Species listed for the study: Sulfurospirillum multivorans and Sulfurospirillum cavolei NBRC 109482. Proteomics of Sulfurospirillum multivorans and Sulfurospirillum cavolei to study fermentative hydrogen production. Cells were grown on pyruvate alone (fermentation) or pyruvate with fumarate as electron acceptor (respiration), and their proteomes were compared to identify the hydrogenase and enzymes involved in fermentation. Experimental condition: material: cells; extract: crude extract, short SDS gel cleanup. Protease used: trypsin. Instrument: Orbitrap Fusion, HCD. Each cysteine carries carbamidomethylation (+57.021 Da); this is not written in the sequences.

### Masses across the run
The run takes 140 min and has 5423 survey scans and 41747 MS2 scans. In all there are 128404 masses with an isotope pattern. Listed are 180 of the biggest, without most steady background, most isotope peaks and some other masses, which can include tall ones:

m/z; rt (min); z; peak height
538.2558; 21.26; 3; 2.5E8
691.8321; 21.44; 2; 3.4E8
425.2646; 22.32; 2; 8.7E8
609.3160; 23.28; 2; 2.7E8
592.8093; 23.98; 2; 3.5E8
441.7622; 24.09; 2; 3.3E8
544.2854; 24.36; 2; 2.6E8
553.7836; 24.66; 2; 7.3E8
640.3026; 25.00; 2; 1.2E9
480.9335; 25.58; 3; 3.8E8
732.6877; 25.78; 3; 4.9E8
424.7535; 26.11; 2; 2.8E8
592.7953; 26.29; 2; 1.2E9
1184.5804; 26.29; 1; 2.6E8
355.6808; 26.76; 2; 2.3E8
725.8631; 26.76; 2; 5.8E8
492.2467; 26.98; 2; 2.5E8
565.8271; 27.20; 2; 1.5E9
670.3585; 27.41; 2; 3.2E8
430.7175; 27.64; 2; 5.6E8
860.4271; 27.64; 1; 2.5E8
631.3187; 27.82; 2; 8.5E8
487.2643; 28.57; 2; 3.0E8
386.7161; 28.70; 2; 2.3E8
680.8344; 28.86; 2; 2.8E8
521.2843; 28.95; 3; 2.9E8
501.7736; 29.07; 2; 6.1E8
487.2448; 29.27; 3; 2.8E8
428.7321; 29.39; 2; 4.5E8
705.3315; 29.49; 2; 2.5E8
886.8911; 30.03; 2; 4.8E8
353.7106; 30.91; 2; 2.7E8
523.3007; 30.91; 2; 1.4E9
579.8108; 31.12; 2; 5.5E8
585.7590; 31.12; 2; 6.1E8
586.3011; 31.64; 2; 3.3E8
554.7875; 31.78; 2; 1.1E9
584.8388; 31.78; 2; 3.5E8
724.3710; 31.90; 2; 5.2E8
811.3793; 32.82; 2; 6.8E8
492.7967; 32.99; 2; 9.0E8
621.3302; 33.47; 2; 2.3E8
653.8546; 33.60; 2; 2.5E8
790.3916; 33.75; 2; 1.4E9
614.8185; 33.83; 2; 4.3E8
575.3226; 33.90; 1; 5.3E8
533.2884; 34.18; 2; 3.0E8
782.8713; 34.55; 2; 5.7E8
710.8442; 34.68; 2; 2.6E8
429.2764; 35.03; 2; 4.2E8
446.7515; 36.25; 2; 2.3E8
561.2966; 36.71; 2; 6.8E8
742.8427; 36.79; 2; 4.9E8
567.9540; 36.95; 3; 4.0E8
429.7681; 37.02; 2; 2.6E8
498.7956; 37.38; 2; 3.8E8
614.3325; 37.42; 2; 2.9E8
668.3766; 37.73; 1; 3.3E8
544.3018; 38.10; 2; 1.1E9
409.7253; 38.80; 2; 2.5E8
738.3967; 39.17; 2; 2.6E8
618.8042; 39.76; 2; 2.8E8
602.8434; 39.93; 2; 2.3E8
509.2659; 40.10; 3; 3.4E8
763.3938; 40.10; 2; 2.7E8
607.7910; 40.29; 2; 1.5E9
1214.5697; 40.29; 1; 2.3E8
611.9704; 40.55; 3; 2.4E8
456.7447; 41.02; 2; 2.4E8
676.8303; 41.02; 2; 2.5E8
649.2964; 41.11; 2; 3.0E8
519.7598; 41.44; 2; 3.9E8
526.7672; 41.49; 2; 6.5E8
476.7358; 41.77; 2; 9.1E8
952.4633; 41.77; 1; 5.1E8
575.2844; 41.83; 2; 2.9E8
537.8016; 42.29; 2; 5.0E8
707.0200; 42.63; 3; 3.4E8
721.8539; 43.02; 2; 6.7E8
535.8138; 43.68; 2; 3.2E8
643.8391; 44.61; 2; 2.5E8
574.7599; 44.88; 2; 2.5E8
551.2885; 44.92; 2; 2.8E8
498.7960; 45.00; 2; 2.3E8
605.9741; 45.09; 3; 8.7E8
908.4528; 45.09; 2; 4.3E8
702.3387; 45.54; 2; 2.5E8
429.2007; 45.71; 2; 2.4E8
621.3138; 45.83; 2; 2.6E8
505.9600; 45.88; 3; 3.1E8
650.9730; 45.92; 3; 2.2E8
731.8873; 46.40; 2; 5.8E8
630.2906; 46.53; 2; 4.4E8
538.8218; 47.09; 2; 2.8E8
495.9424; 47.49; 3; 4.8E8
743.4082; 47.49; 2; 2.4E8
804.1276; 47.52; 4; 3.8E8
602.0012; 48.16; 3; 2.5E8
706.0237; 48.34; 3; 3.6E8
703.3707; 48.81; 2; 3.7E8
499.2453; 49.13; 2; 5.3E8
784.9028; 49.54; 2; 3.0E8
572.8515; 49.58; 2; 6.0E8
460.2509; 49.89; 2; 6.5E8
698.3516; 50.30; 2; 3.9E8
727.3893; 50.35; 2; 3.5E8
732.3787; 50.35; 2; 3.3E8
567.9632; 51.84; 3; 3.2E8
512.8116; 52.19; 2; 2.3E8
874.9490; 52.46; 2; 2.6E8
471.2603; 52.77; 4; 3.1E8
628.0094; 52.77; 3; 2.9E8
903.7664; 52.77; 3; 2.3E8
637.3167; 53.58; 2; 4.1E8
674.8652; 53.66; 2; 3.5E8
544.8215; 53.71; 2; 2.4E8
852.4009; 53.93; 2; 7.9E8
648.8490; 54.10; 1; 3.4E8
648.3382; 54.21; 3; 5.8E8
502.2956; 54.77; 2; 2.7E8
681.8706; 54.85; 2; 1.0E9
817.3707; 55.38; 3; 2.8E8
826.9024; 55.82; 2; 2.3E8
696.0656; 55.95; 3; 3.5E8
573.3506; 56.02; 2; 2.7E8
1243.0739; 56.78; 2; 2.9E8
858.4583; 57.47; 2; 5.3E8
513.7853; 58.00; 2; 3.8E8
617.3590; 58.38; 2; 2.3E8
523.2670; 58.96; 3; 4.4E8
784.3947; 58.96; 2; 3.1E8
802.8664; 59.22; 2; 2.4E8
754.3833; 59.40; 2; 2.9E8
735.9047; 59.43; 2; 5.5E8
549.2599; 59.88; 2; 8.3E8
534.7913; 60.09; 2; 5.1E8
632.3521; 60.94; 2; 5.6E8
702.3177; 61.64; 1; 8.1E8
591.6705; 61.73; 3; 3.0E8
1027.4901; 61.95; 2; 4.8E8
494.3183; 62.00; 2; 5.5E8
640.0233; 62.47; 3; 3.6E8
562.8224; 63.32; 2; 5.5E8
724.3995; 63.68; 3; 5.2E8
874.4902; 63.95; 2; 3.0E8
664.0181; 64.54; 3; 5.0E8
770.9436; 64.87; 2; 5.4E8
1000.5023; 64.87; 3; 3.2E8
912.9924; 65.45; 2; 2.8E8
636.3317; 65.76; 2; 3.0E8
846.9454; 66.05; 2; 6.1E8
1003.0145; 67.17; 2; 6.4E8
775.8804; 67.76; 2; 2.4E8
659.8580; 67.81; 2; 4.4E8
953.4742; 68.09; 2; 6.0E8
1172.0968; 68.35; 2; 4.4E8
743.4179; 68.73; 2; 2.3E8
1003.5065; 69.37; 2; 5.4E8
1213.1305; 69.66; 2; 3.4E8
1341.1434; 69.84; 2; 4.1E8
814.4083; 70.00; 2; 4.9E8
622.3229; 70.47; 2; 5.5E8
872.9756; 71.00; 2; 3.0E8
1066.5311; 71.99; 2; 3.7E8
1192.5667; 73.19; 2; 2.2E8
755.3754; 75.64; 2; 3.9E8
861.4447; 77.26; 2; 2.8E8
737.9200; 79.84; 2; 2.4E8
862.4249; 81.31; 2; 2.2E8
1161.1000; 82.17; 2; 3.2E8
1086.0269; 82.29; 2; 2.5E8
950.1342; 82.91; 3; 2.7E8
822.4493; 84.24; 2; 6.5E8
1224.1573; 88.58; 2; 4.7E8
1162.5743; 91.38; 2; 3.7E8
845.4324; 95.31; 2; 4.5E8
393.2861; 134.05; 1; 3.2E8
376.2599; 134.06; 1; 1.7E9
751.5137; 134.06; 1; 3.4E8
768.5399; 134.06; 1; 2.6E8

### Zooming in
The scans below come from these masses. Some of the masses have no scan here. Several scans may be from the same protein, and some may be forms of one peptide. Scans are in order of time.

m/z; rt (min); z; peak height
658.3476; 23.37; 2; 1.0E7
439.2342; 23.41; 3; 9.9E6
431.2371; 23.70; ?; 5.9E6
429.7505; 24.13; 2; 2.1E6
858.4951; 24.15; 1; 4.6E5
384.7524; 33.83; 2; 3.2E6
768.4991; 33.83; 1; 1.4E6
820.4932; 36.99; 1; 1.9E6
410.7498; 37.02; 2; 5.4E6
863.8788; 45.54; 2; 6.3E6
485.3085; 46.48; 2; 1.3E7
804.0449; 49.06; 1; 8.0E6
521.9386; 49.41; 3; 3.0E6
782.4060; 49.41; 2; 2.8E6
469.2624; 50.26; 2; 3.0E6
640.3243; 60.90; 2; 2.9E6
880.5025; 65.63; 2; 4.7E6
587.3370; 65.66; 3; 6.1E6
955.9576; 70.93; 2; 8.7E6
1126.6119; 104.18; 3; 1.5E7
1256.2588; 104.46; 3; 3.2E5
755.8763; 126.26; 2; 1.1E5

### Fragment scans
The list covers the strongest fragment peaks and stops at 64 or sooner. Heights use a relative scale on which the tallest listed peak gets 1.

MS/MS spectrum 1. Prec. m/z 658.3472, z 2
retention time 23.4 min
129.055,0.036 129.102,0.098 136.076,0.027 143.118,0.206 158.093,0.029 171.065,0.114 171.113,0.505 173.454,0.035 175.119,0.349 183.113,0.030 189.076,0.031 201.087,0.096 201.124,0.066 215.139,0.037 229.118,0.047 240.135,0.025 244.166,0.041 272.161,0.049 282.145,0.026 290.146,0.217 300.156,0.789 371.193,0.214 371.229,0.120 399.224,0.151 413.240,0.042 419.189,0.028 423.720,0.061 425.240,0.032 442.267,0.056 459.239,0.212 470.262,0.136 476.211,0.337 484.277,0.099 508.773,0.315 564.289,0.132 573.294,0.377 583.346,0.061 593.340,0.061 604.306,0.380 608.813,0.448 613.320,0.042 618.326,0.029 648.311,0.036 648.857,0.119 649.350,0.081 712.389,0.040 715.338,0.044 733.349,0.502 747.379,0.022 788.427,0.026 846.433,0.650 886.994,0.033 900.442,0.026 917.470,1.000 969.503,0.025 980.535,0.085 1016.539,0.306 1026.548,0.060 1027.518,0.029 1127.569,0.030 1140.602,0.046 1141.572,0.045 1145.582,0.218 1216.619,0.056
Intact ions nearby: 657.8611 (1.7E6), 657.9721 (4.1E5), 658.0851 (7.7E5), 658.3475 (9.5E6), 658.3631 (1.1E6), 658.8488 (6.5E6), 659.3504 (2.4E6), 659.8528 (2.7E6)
Annotated peaks:
y1	175.119
y2	290.146
y3	419.189
y4	476.211
y5	604.306
y6	733.349
y7	846.433
y7 2+	423.720
y8	917.470
y8 2+	459.239
y9	1016.539
y9 2+	508.773
y10	1145.582
y10 2+	573.294
y11	1216.619
y11 2+	608.813
b2	171.113
b3	300.156
b4	399.224
b5	470.262
b6	583.346
b7	712.389
b10	1026.548
b11	1141.572
y1-NH3	158.093
y6-H2O	715.338
y8-NH3	900.442
y10-H2O	1127.569
y10-H2O 2+	564.289
b3-H2O	282.145
a2	143.118
a3	272.161
a4	371.229
a5	442.267
int(AE)	201.087
int(EV-CO)	201.124
int(EV)	229.118
int(AEVA)	371.193
int(EVAL)	413.240
First choice: VAEVALEKGEDR
Confidence: 0.99
Source protein: Diaminopimelate decarboxylase (lysA, A0AA86DYE5)

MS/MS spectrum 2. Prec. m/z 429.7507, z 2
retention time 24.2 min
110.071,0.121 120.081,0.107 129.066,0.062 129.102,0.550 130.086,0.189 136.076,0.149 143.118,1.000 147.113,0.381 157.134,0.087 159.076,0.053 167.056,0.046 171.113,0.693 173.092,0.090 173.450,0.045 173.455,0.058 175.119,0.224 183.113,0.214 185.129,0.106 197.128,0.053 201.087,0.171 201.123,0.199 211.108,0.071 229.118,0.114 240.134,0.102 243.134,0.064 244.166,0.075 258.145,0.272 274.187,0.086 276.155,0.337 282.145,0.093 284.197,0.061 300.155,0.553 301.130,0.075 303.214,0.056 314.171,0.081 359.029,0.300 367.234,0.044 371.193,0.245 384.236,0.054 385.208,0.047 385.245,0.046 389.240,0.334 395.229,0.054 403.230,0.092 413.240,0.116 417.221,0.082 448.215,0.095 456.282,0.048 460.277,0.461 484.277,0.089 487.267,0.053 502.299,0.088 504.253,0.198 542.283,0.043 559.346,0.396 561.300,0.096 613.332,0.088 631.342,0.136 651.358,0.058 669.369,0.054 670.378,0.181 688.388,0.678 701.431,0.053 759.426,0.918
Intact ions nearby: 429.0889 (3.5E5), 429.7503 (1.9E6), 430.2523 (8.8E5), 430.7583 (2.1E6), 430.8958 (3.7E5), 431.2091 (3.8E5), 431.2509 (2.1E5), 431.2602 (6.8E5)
Relative to scan 1, this peptide measures about 457.19 Da lighter. Recurring here: that scan's b2 and b3. Moved by the same mass: scan 1's y5 to 147.113 (y1 here), y6 to 276.155 (y2 here), y7 to 389.240 (y3 here), y8 to 460.277 (y4 here), y9 to 559.346 (y5 here).
Annotated peaks:
y1	147.113
y2	276.155
y3	389.240
y4	460.277
y5	559.346
y6	688.388
y7	759.426
b2	171.113
b3	300.155
y1-H2O	129.102
y1-NH3	130.086
y2-H2O	258.145
y6-H2O	670.378
b3-H2O	282.145
a2	143.118
int(AL-CO)	157.134
int(AE-CO)	173.092
int(AL)	185.129
int(AE)	201.087
int(EV-CO)	201.123
int(EV-H2O)	211.108
int(EV)	229.118
int(LE)	243.134
int(VAL)	284.197
int(ALE)	314.171
int(AEVA)	371.193
int(EVAL)	413.240
First choice: VAEVALEK
Confidence: 0.99
Source protein: Diaminopimelate decarboxylase (lysA, A0AA86DYE5)

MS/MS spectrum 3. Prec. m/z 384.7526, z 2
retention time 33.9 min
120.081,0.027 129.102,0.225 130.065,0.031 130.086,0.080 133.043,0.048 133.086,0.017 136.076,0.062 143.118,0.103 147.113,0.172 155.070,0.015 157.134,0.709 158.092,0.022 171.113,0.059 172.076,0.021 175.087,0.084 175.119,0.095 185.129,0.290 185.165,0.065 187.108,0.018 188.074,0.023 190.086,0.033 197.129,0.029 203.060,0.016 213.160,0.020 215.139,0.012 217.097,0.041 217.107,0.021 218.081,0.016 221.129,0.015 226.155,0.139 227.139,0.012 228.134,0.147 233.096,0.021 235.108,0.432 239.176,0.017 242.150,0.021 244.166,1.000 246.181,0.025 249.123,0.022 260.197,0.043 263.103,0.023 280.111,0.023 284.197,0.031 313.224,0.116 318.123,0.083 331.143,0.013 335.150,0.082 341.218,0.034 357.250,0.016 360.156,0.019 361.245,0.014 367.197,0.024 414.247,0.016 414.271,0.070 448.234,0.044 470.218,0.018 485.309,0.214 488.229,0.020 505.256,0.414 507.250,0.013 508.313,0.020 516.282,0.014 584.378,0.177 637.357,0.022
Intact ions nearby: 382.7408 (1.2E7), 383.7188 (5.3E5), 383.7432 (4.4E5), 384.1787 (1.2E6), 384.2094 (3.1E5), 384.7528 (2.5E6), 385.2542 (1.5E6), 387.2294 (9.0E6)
Annotated peaks:
y1	147.113
y2	244.166
y3	357.250
y4	414.271
y5	485.309
y6	584.378
b2	185.129
b3	284.197
y1-H2O	129.102
y1-NH3	130.086
y2-H2O	226.155
y2-NH3	227.139
a2	157.134
int(VA-CO)	143.118
int(VA)	171.113
int(LV-CO)	185.165
int(LV)	213.160
int(VAG)	228.134
int(AGI)	242.150
int(LVAG)	341.218
First choice: ALVAGIPK
Confidence: 0.99
Source protein: Diaminopimelate decarboxylase (lysA, A0AA86DYE5)

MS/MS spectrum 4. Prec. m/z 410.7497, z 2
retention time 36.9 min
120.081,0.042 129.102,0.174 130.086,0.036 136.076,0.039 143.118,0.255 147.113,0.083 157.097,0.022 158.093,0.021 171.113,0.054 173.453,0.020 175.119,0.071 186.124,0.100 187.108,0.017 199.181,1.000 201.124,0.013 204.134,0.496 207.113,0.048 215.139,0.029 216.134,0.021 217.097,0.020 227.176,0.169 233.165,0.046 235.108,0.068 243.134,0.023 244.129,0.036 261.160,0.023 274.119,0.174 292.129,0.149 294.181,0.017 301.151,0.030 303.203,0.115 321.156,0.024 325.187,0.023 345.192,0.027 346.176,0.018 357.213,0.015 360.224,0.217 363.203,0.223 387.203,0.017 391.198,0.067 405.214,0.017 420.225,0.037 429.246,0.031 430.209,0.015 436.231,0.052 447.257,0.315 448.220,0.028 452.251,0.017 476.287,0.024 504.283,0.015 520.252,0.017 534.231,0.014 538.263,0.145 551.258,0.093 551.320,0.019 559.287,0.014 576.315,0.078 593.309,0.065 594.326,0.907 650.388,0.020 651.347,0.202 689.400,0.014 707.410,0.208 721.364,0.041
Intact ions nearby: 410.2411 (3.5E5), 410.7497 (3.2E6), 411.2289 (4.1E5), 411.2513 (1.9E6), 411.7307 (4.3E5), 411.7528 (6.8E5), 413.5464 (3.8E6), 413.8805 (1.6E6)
Annotated peaks:
y1	147.113
y2	204.134
y3	303.203
y4	360.224
y5	447.257
y6	594.326
y7	707.410
b2	227.176
y1-H2O	129.102
y1-NH3	130.086
y2-H2O	186.124
y2-NH3	187.108
y5-H2O	429.246
y6-H2O	576.315
y7-H2O	689.400
a2	199.181
int(GV)	157.097
int(FS-CO)	207.113
int(FS-H2O)	217.097
int(IF-CO)	233.165
int(FS)	235.108
int(SGV)	244.129
int(IF)	261.160
int(FSG-H2O)	274.119
int(FSG)	292.129
int(SGVG)	301.151
int(FSGV)	391.198
int(IFSG)	405.214
immonium F	120.081
First choice: IIFSGVGK
Confidence: 0.99
Source protein: Diaminopimelate decarboxylase (lysA, A0AA86DYE5)

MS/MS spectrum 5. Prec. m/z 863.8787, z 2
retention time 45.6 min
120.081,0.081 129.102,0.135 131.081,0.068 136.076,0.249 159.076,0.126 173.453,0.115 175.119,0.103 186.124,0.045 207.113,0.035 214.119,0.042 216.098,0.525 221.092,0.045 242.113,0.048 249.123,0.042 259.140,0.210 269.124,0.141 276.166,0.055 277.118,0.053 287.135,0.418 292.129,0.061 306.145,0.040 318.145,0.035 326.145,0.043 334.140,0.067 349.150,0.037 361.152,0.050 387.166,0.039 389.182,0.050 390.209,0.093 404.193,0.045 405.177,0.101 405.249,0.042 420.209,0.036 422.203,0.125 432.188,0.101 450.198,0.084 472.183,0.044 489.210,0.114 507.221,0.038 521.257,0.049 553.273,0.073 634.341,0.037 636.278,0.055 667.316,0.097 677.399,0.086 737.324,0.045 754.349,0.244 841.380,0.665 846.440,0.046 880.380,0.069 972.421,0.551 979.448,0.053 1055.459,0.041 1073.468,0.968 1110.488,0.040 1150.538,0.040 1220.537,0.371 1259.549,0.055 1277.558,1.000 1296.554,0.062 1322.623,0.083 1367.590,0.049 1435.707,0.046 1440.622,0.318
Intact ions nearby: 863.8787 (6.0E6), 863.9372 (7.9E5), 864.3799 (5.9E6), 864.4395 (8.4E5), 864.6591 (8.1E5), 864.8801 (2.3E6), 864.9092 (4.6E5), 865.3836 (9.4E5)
Annotated peaks:
y1	175.119
y2	276.166
y3	390.209
y4	553.273
y5	667.316
y6	754.349
y7	841.380
y8	972.421
y9	1073.468
y10	1220.537
y11	1277.558
y12	1440.622
b2	159.076
b3	216.098
b4	287.135
b5	450.198
b6	507.221
y2-NH3	259.140
y9-H2O	1055.459
y11-H2O	1259.549
b4-H2O	269.124
b5-H2O	432.188
b6-H2O	489.210
b7-H2O	636.278
b8-H2O	737.324
a2	131.081
a5	422.203
int(YG)	221.092
int(FT)	249.123
int(GAY)	292.129
int(GFT)	306.145
int(GAYG)	349.150
immonium F	120.081
immonium Y	136.076
First choice: SAGAYGFTMSSNYNTR
Confidence: 0.99
Source protein: Diaminopimelate decarboxylase (lysA, A0AA86DYE5)
Further peaks fit a co-eluting peptide: NVM[+15.9949]AGEMVEFENGER, 2+, precursor 864.37. Ions: b2 214.119, b3 361.152, y7 880.380, y8 979.448, y9 1110.488, y11 1296.554, y12 1367.590

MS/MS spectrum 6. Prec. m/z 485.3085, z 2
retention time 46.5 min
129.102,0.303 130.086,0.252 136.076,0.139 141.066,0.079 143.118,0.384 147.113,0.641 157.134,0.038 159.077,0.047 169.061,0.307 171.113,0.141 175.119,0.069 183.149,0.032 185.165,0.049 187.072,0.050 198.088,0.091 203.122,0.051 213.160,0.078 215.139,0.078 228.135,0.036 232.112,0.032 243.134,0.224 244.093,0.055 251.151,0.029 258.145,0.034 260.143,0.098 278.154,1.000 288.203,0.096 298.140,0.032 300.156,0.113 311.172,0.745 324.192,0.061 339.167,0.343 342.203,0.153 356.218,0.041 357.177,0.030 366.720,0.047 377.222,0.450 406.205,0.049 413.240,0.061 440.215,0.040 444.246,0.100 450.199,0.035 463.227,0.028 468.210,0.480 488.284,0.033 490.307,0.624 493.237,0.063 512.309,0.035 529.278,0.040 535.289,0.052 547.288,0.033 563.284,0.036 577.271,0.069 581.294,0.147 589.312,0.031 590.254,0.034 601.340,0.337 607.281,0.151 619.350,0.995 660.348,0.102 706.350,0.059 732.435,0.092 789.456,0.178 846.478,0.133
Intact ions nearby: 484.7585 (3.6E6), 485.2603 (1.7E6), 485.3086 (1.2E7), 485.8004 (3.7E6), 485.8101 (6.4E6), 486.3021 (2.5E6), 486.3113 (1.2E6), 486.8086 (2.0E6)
Annotated peaks: nothing assigned
First choice: no reliable match

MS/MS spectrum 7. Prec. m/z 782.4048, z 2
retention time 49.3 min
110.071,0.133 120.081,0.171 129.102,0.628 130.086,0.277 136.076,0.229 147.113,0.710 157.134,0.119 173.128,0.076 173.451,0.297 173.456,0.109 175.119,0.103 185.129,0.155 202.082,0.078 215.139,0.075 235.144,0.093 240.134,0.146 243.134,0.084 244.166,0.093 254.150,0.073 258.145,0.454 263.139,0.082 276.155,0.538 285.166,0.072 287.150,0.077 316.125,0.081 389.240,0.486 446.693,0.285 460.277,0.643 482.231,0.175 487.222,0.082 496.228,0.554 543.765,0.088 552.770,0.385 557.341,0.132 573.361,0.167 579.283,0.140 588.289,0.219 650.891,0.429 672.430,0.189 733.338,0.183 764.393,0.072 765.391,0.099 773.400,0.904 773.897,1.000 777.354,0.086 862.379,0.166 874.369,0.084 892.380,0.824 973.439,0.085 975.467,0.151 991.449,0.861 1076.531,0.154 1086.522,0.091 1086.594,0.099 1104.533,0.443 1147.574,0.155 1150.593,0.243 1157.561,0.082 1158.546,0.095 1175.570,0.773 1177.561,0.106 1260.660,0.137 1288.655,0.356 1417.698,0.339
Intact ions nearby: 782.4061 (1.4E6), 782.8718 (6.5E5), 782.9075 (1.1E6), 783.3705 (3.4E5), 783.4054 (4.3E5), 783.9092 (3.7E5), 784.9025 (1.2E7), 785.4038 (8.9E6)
Annotated peaks:
y1	147.113
y2	276.155
y3	389.240
y4	460.277
y5	573.361
y6	672.430
y10	1150.593
b2	285.166
b6	777.354
b7	892.380
b7 2+	446.693
b8	991.449
b8 2+	496.228
b9	1104.533
b9 2+	552.770
b10	1175.570
b10 2+	588.289
b11	1288.655
b12	1417.698
y1-H2O	129.102
y1-NH3	130.086
y2-H2O	258.145
b7-H2O	874.369
b8-H2O	973.439
b8-H2O 2+	487.222
b9-H2O	1086.522
b9-H2O 2+	543.765
b10-H2O	1157.561
b10-NH3	1158.546
b10-H2O 2+	579.283
a9	1076.531
a10	1147.574
a11	1260.660
prec-H2O 2+	773.400
prec-NH3 2+	773.897
int(IA-CO)	157.134
int(IA)	185.129
int(LE-CO)	215.139
int(LE)	243.134
immonium F	120.081
First choice: QRESFEDVIALEK
Confidence: 0.99
Source protein: Diaminopimelate decarboxylase (lysA, A0AA86DYE5)

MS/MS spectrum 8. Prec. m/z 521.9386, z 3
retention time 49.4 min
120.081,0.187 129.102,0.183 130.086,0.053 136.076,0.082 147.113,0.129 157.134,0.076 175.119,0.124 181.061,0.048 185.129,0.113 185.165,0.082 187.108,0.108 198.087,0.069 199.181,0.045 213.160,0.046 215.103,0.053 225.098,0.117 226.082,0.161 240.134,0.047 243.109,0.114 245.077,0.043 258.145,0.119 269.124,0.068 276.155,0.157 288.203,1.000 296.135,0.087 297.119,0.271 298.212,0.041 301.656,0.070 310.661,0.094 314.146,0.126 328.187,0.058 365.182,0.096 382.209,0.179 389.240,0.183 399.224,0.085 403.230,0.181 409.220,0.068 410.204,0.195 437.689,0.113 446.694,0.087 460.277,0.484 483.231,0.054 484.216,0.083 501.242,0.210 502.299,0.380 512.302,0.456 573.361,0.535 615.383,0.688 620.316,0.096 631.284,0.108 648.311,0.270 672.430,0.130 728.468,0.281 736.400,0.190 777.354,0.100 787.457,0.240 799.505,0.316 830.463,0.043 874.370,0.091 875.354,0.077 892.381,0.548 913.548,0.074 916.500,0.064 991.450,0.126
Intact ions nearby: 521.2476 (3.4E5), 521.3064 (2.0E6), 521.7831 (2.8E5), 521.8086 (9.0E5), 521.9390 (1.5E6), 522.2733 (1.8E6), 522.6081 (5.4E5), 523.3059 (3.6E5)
The same neutral mass as scan 7, at another charge and at about the same time. Recurring here: that scan's b7 2+, b8, y1, y2, y3, y4, y5 and y6.
Annotated peaks:
y1	147.113
y2	276.155
y3	389.240
y4	460.277
y5	573.361
y6	672.430
y7	787.457
y8	916.500
b4	501.242
b5	648.311
b6	777.354
b7	892.381
b7 2+	446.694
b8	991.450
y1-H2O	129.102
y1-NH3	130.086
y2-H2O	258.145
b4-H2O	483.231
b4-NH3	484.216
b5-NH3	631.284
b7-H2O	874.370
b7-NH3	875.354
b7-H2O 2+	437.689
a5	620.316
int(IAL)	298.212
int(DVI)	328.187
int(DVIA)	399.224
immonium F	120.081
First choice: QRESFEDVIALEK
Confidence: 0.99
Source protein: Diaminopimelate decarboxylase (lysA, A0AA86DYE5)
Further peaks fit a co-eluting peptide: QNALLVDLR, 2+, precursor 521.31. Ions: y1 175.119, b2 243.109, y2 288.203, b3 314.146, y3 403.230, y4 502.299, y5 615.383, y6 728.468, y7 799.505, y8 913.548

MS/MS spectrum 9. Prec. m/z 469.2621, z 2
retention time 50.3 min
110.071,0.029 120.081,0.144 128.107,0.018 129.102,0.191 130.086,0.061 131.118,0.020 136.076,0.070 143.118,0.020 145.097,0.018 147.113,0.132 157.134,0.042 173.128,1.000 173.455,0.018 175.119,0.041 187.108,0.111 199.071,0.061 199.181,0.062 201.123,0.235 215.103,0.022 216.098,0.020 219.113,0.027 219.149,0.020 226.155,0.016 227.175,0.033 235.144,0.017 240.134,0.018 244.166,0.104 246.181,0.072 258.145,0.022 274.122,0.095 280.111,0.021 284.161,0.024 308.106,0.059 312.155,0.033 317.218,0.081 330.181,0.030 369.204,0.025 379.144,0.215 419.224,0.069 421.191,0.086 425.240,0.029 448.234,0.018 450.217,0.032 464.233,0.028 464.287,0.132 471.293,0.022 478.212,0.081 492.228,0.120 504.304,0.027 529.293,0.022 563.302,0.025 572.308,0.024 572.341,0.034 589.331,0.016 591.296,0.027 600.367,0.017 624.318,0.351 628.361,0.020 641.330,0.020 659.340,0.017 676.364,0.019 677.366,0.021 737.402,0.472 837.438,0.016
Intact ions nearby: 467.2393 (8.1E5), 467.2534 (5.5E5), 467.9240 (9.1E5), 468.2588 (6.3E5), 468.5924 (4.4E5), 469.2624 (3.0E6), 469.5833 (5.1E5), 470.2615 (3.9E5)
Annotated peaks:
y1	147.113
y2	246.181
y3	317.218
y4	464.287
y5	624.318
y6	737.402
y6 2+	369.204
b2	201.123
y1-H2O	129.102
y1-NH3	130.086
a2	173.128
int(LI-CO)	199.181
int(FA)	219.113
int(LI)	227.175
int(IC)	274.122
int(CF-CO)	280.111
int(CF)	308.106
int(CFA)	379.144
int(ICF)	421.191
int(CFAV)	478.212
int(ICFA)	492.228
immonium F	120.081
First choice: SLICFAVK
Confidence: 0.99
Source protein: Diaminopimelate decarboxylase (lysA, A0AA86DYE5)

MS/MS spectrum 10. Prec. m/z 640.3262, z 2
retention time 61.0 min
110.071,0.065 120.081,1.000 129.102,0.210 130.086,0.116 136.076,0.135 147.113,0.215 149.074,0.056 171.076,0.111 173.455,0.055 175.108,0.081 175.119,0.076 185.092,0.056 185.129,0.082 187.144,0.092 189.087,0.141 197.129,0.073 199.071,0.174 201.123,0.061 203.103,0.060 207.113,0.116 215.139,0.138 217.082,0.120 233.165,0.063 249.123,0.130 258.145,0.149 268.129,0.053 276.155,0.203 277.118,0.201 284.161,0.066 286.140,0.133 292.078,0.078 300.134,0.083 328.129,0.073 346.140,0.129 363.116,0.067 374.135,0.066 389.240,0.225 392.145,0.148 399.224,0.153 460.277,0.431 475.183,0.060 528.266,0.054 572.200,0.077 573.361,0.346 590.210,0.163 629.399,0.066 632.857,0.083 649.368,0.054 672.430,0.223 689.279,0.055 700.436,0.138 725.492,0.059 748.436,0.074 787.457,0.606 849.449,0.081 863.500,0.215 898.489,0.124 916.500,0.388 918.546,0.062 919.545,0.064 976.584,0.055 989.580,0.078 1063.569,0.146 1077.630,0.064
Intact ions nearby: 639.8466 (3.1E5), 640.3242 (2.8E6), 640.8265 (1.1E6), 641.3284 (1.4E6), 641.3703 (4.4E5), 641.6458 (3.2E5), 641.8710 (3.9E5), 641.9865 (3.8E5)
Compared with scan 8, the neutral mass is about 284.16 Da lighter. Shared peaks include scan 8's y1, y2, y3, y4, y5, y6, y7 and y8. Moved by the same mass: that scan's b4 to 217.082 (b2 here).
Annotated peaks:
y1	147.113
y2	276.155
y3	389.240
y4	460.277
y5	573.361
y6	672.430
y7	787.457
y8	916.500
y9	1063.569
b2	217.082
y1-H2O	129.102
y1-NH3	130.086
y2-H2O	258.145
y8-H2O	898.489
b2-H2O	199.071
b3-H2O	346.140
b4-H2O	475.183
b5-H2O	590.210
b6-H2O	689.279
a2	189.087
int(IA)	185.129
int(FE-CO)	249.123
int(FE)	277.118
int(FED-H2O)	374.135
int(FED)	392.145
int(DVIA)	399.224
immonium F	120.081
First choice: ESFEDVIALEK
Confidence: 0.99
Source protein: Diaminopimelate decarboxylase (lysA, A0AA86DYE5)

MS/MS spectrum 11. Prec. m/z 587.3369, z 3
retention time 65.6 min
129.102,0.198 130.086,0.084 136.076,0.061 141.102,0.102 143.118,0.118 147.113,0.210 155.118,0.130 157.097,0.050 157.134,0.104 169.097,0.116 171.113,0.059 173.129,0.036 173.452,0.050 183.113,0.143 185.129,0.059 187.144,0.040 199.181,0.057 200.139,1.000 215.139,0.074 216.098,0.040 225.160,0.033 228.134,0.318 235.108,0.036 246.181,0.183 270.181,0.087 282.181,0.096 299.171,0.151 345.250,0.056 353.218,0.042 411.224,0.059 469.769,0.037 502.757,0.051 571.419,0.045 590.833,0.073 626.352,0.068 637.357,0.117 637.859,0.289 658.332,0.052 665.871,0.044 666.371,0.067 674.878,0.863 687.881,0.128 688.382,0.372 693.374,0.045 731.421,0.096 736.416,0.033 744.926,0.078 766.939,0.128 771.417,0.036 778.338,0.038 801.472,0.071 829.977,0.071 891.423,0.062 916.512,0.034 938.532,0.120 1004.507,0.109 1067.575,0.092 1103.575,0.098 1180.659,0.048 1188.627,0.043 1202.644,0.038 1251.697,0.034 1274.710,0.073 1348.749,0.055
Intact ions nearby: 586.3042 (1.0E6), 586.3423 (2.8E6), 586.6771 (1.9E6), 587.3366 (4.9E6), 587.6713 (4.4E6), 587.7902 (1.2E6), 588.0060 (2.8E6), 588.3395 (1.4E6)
Annotated peaks:
y1	147.113
y2	246.181
y3	345.250
y3 2+	173.129
y5	571.419
y7	801.472
y8	938.532
y8 2+	469.769
y9	1067.575
y10	1180.659
y10 2+	590.833
y11	1251.697
y11 2+	626.352
y12	1348.749
y12 2+	674.878
y13 2+	731.421
y14 2+	766.939
b2	228.134
b3	299.171
y1-H2O	129.102
y1-NH3	130.086
y12-H2O 2+	665.871
y12-NH3 2+	666.371
a2	200.139
int(PA-CO)	141.102
int(IA-CO)	157.134
int(PA)	169.097
int(IA)	185.129
int(ALP)	282.181
int(ALPA)	353.218
int(PALE)	411.224
First choice: NIALPALEHDDLLVVK
Confidence: 0.99
Source protein: Diaminopimelate decarboxylase (lysA, A0AA86DYE5)

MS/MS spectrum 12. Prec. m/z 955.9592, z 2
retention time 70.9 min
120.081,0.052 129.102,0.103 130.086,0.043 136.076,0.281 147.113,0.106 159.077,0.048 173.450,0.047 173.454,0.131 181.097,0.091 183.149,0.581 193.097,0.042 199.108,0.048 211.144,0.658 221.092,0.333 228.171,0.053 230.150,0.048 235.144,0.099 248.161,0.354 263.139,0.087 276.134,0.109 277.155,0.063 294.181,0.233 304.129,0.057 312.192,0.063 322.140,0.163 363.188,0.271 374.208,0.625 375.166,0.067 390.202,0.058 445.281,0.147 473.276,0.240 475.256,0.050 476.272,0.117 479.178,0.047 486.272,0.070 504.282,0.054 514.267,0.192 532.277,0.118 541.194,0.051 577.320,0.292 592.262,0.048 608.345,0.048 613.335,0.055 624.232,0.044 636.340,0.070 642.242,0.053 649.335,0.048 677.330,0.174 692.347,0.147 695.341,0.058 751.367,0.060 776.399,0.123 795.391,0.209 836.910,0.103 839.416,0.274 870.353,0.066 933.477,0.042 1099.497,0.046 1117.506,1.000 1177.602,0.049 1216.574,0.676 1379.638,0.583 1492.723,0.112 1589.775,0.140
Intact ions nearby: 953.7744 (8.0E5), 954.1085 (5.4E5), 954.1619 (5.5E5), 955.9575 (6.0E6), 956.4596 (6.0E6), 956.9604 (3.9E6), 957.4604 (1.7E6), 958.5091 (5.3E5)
Annotated peaks:
y1	147.113
y2	248.161
y3	363.188
y4	476.272
y5	577.320
y6	692.347
y7	839.416
y9	1117.506
y10	1216.574
y11	1379.638
y12	1492.723
y13	1589.775
y13 2+	795.391
b2	221.092
b3	322.140
b5	532.277
b6	695.341
y1-H2O	129.102
y1-NH3	130.086
y2-H2O	230.150
y9-H2O	1099.497
y14-H2O 2+	836.910
b3-H2O	304.129
b5-H2O	514.267
b6-H2O	677.330
b7-H2O	776.399
a2	193.097
a5	504.282
int(GT)	159.077
int(TP-H2O)	181.097
int(PL-CO)	183.149
int(TP)	199.108
int(PL)	211.144
int(YV-CO)	235.144
int(YV)	263.139
int(LY)	277.155
int(TPL-H2O)	294.181
int(TPL)	312.192
int(PLY)	374.208
int(PLYV)	473.276
int(TPLY)	475.256
int(DFDT)	479.178
int(YDFD)	541.194
int(PLYVY)	636.340
int(PLYVYD)	751.367
immonium F	120.081
immonium Y	136.076
First choice: YGTPLYVYDFDTIDTK
Confidence: 0.99
Source protein: Diaminopimelate decarboxylase (lysA, A0AA86DYE5)

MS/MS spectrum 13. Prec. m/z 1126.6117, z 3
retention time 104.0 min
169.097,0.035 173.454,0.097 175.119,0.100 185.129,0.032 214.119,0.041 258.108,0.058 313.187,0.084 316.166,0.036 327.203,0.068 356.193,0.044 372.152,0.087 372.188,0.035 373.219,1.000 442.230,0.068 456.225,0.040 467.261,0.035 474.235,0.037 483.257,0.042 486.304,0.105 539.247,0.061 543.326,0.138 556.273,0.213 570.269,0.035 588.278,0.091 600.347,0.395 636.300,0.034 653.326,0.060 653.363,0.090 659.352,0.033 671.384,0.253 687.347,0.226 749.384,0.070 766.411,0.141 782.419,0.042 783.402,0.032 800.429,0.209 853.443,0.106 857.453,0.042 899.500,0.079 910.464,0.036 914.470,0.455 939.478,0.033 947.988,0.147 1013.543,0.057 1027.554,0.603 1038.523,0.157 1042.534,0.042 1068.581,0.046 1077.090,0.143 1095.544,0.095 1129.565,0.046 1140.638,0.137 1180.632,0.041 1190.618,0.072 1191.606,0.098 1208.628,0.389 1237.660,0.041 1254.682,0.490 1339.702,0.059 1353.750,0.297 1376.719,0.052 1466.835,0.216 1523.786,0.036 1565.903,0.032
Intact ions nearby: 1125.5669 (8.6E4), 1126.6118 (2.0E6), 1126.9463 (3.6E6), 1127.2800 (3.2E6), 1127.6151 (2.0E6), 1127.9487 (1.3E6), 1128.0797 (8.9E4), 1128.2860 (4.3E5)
Annotated peaks: nothing assigned
First choice: no confident match

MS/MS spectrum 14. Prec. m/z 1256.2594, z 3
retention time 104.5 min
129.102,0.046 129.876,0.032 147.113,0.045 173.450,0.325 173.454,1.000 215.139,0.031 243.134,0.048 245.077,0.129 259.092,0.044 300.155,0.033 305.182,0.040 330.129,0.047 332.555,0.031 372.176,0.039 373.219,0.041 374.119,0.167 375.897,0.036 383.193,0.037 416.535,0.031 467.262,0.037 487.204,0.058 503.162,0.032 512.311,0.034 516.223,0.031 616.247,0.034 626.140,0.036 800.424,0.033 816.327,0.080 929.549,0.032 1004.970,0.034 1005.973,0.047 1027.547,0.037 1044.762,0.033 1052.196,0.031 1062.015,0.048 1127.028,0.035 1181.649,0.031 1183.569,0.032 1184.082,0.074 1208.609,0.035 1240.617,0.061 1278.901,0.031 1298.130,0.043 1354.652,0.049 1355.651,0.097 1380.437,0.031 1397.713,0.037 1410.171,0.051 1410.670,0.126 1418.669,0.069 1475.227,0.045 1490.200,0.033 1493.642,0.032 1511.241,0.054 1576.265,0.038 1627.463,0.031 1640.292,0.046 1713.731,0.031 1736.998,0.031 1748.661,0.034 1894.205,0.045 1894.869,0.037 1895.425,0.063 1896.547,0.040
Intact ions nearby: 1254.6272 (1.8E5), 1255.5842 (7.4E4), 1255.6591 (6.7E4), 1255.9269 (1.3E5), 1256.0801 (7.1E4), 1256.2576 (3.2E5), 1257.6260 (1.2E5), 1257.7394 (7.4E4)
Annotated peaks:
y1	147.113
y3	305.182
y8 2+	467.262
y16	1894.869
y17 2+	1004.970
y19 2+	1127.028
y20 2+	1183.569
y23 2+	1354.652
y24 2+	1418.669
y25 2+	1475.227
b2	245.077
b3	374.119
b4	487.204
b5	616.247
b7	816.327
y1-H2O	129.102
y24-NH3 2+	1410.171
int(EEA)	330.129
int(EEI)	372.176
y24-NH3 2+ 13C	1410.670
First choice: DEEIEEALQNDILMINLESEEEMNRVEMIASK with an M+2 precursor
Confidence: 0.90
Source protein: Diaminopimelate decarboxylase (lysA, A0AA86DYE5)

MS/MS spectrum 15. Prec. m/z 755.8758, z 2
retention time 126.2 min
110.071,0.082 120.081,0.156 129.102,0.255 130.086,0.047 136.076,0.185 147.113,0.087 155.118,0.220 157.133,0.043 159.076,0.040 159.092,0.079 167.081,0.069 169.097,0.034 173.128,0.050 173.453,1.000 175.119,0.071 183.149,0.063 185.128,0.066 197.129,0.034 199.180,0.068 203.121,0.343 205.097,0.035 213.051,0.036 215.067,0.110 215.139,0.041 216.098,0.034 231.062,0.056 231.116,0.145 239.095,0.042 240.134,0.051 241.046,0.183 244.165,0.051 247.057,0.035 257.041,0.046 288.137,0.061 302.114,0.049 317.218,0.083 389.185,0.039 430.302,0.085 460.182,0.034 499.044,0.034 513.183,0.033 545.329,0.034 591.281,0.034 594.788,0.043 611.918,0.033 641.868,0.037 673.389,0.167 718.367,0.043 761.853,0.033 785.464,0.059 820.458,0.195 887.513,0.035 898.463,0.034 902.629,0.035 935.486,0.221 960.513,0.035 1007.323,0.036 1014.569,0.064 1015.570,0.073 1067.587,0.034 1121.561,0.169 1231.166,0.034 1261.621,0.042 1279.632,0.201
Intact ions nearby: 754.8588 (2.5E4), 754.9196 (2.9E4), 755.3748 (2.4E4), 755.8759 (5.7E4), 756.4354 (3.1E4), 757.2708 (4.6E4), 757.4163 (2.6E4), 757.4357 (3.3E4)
Annotated peaks: nothing assigned
First choice: unidentified
Part of the spectrum fits: VMGTWDFGADLGLK, 2+, precursor 755.37. Ions: y1 147.113, b2 231.116, b3 288.137, y3 317.218, b4 389.185, y4 430.302, y5 545.329, y7 673.389, y8 820.458, y9 935.486, y10 1121.561, y12 1279.632

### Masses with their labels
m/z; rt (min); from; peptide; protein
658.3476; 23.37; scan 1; VAEVALEKGEDR; lysA
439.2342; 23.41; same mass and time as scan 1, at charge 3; VAEVALEKGEDR; lysA
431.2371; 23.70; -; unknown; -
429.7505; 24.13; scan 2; VAEVALEK; lysA
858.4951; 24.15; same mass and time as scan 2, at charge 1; VAEVALEK; lysA
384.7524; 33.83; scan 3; ALVAGIPK; lysA
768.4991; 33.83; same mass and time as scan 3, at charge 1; ALVAGIPK; lysA
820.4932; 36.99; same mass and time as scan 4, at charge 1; IIFSGVGK; lysA
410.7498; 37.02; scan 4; IIFSGVGK; lysA
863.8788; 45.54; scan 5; SAGAYGFTMSSNYNTR; lysA
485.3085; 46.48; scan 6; unknown; -
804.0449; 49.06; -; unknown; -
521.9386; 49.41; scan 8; QRESFEDVIALEK; lysA
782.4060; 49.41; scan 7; QRESFEDVIALEK; lysA
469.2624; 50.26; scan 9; SLICFAVK; lysA
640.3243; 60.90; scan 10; ESFEDVIALEK; lysA
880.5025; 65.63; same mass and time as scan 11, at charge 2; NIALPALEHDDLLVVK; lysA
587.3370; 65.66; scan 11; NIALPALEHDDLLVVK; lysA
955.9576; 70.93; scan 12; YGTPLYVYDFDTIDTK; lysA
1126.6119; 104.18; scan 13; unknown; -
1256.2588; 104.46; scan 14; DEEIEEALQNDILMINLESEEEMNRVEMIASK with an M+2 precursor; lysA
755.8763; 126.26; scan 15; unknown; -

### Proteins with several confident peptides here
- Scans 1, 2, 3, 4, 5, 7, 8, 9, 10, 11, 12 and 14: 11 peptides of Diaminopimelate decarboxylase (lysA, A0AA86DYE5). These scans cover residues 11-26, 39-46, 75-82, 85-92, 94-125, 337-368, 371-382 and 386-398 of its 401 residues.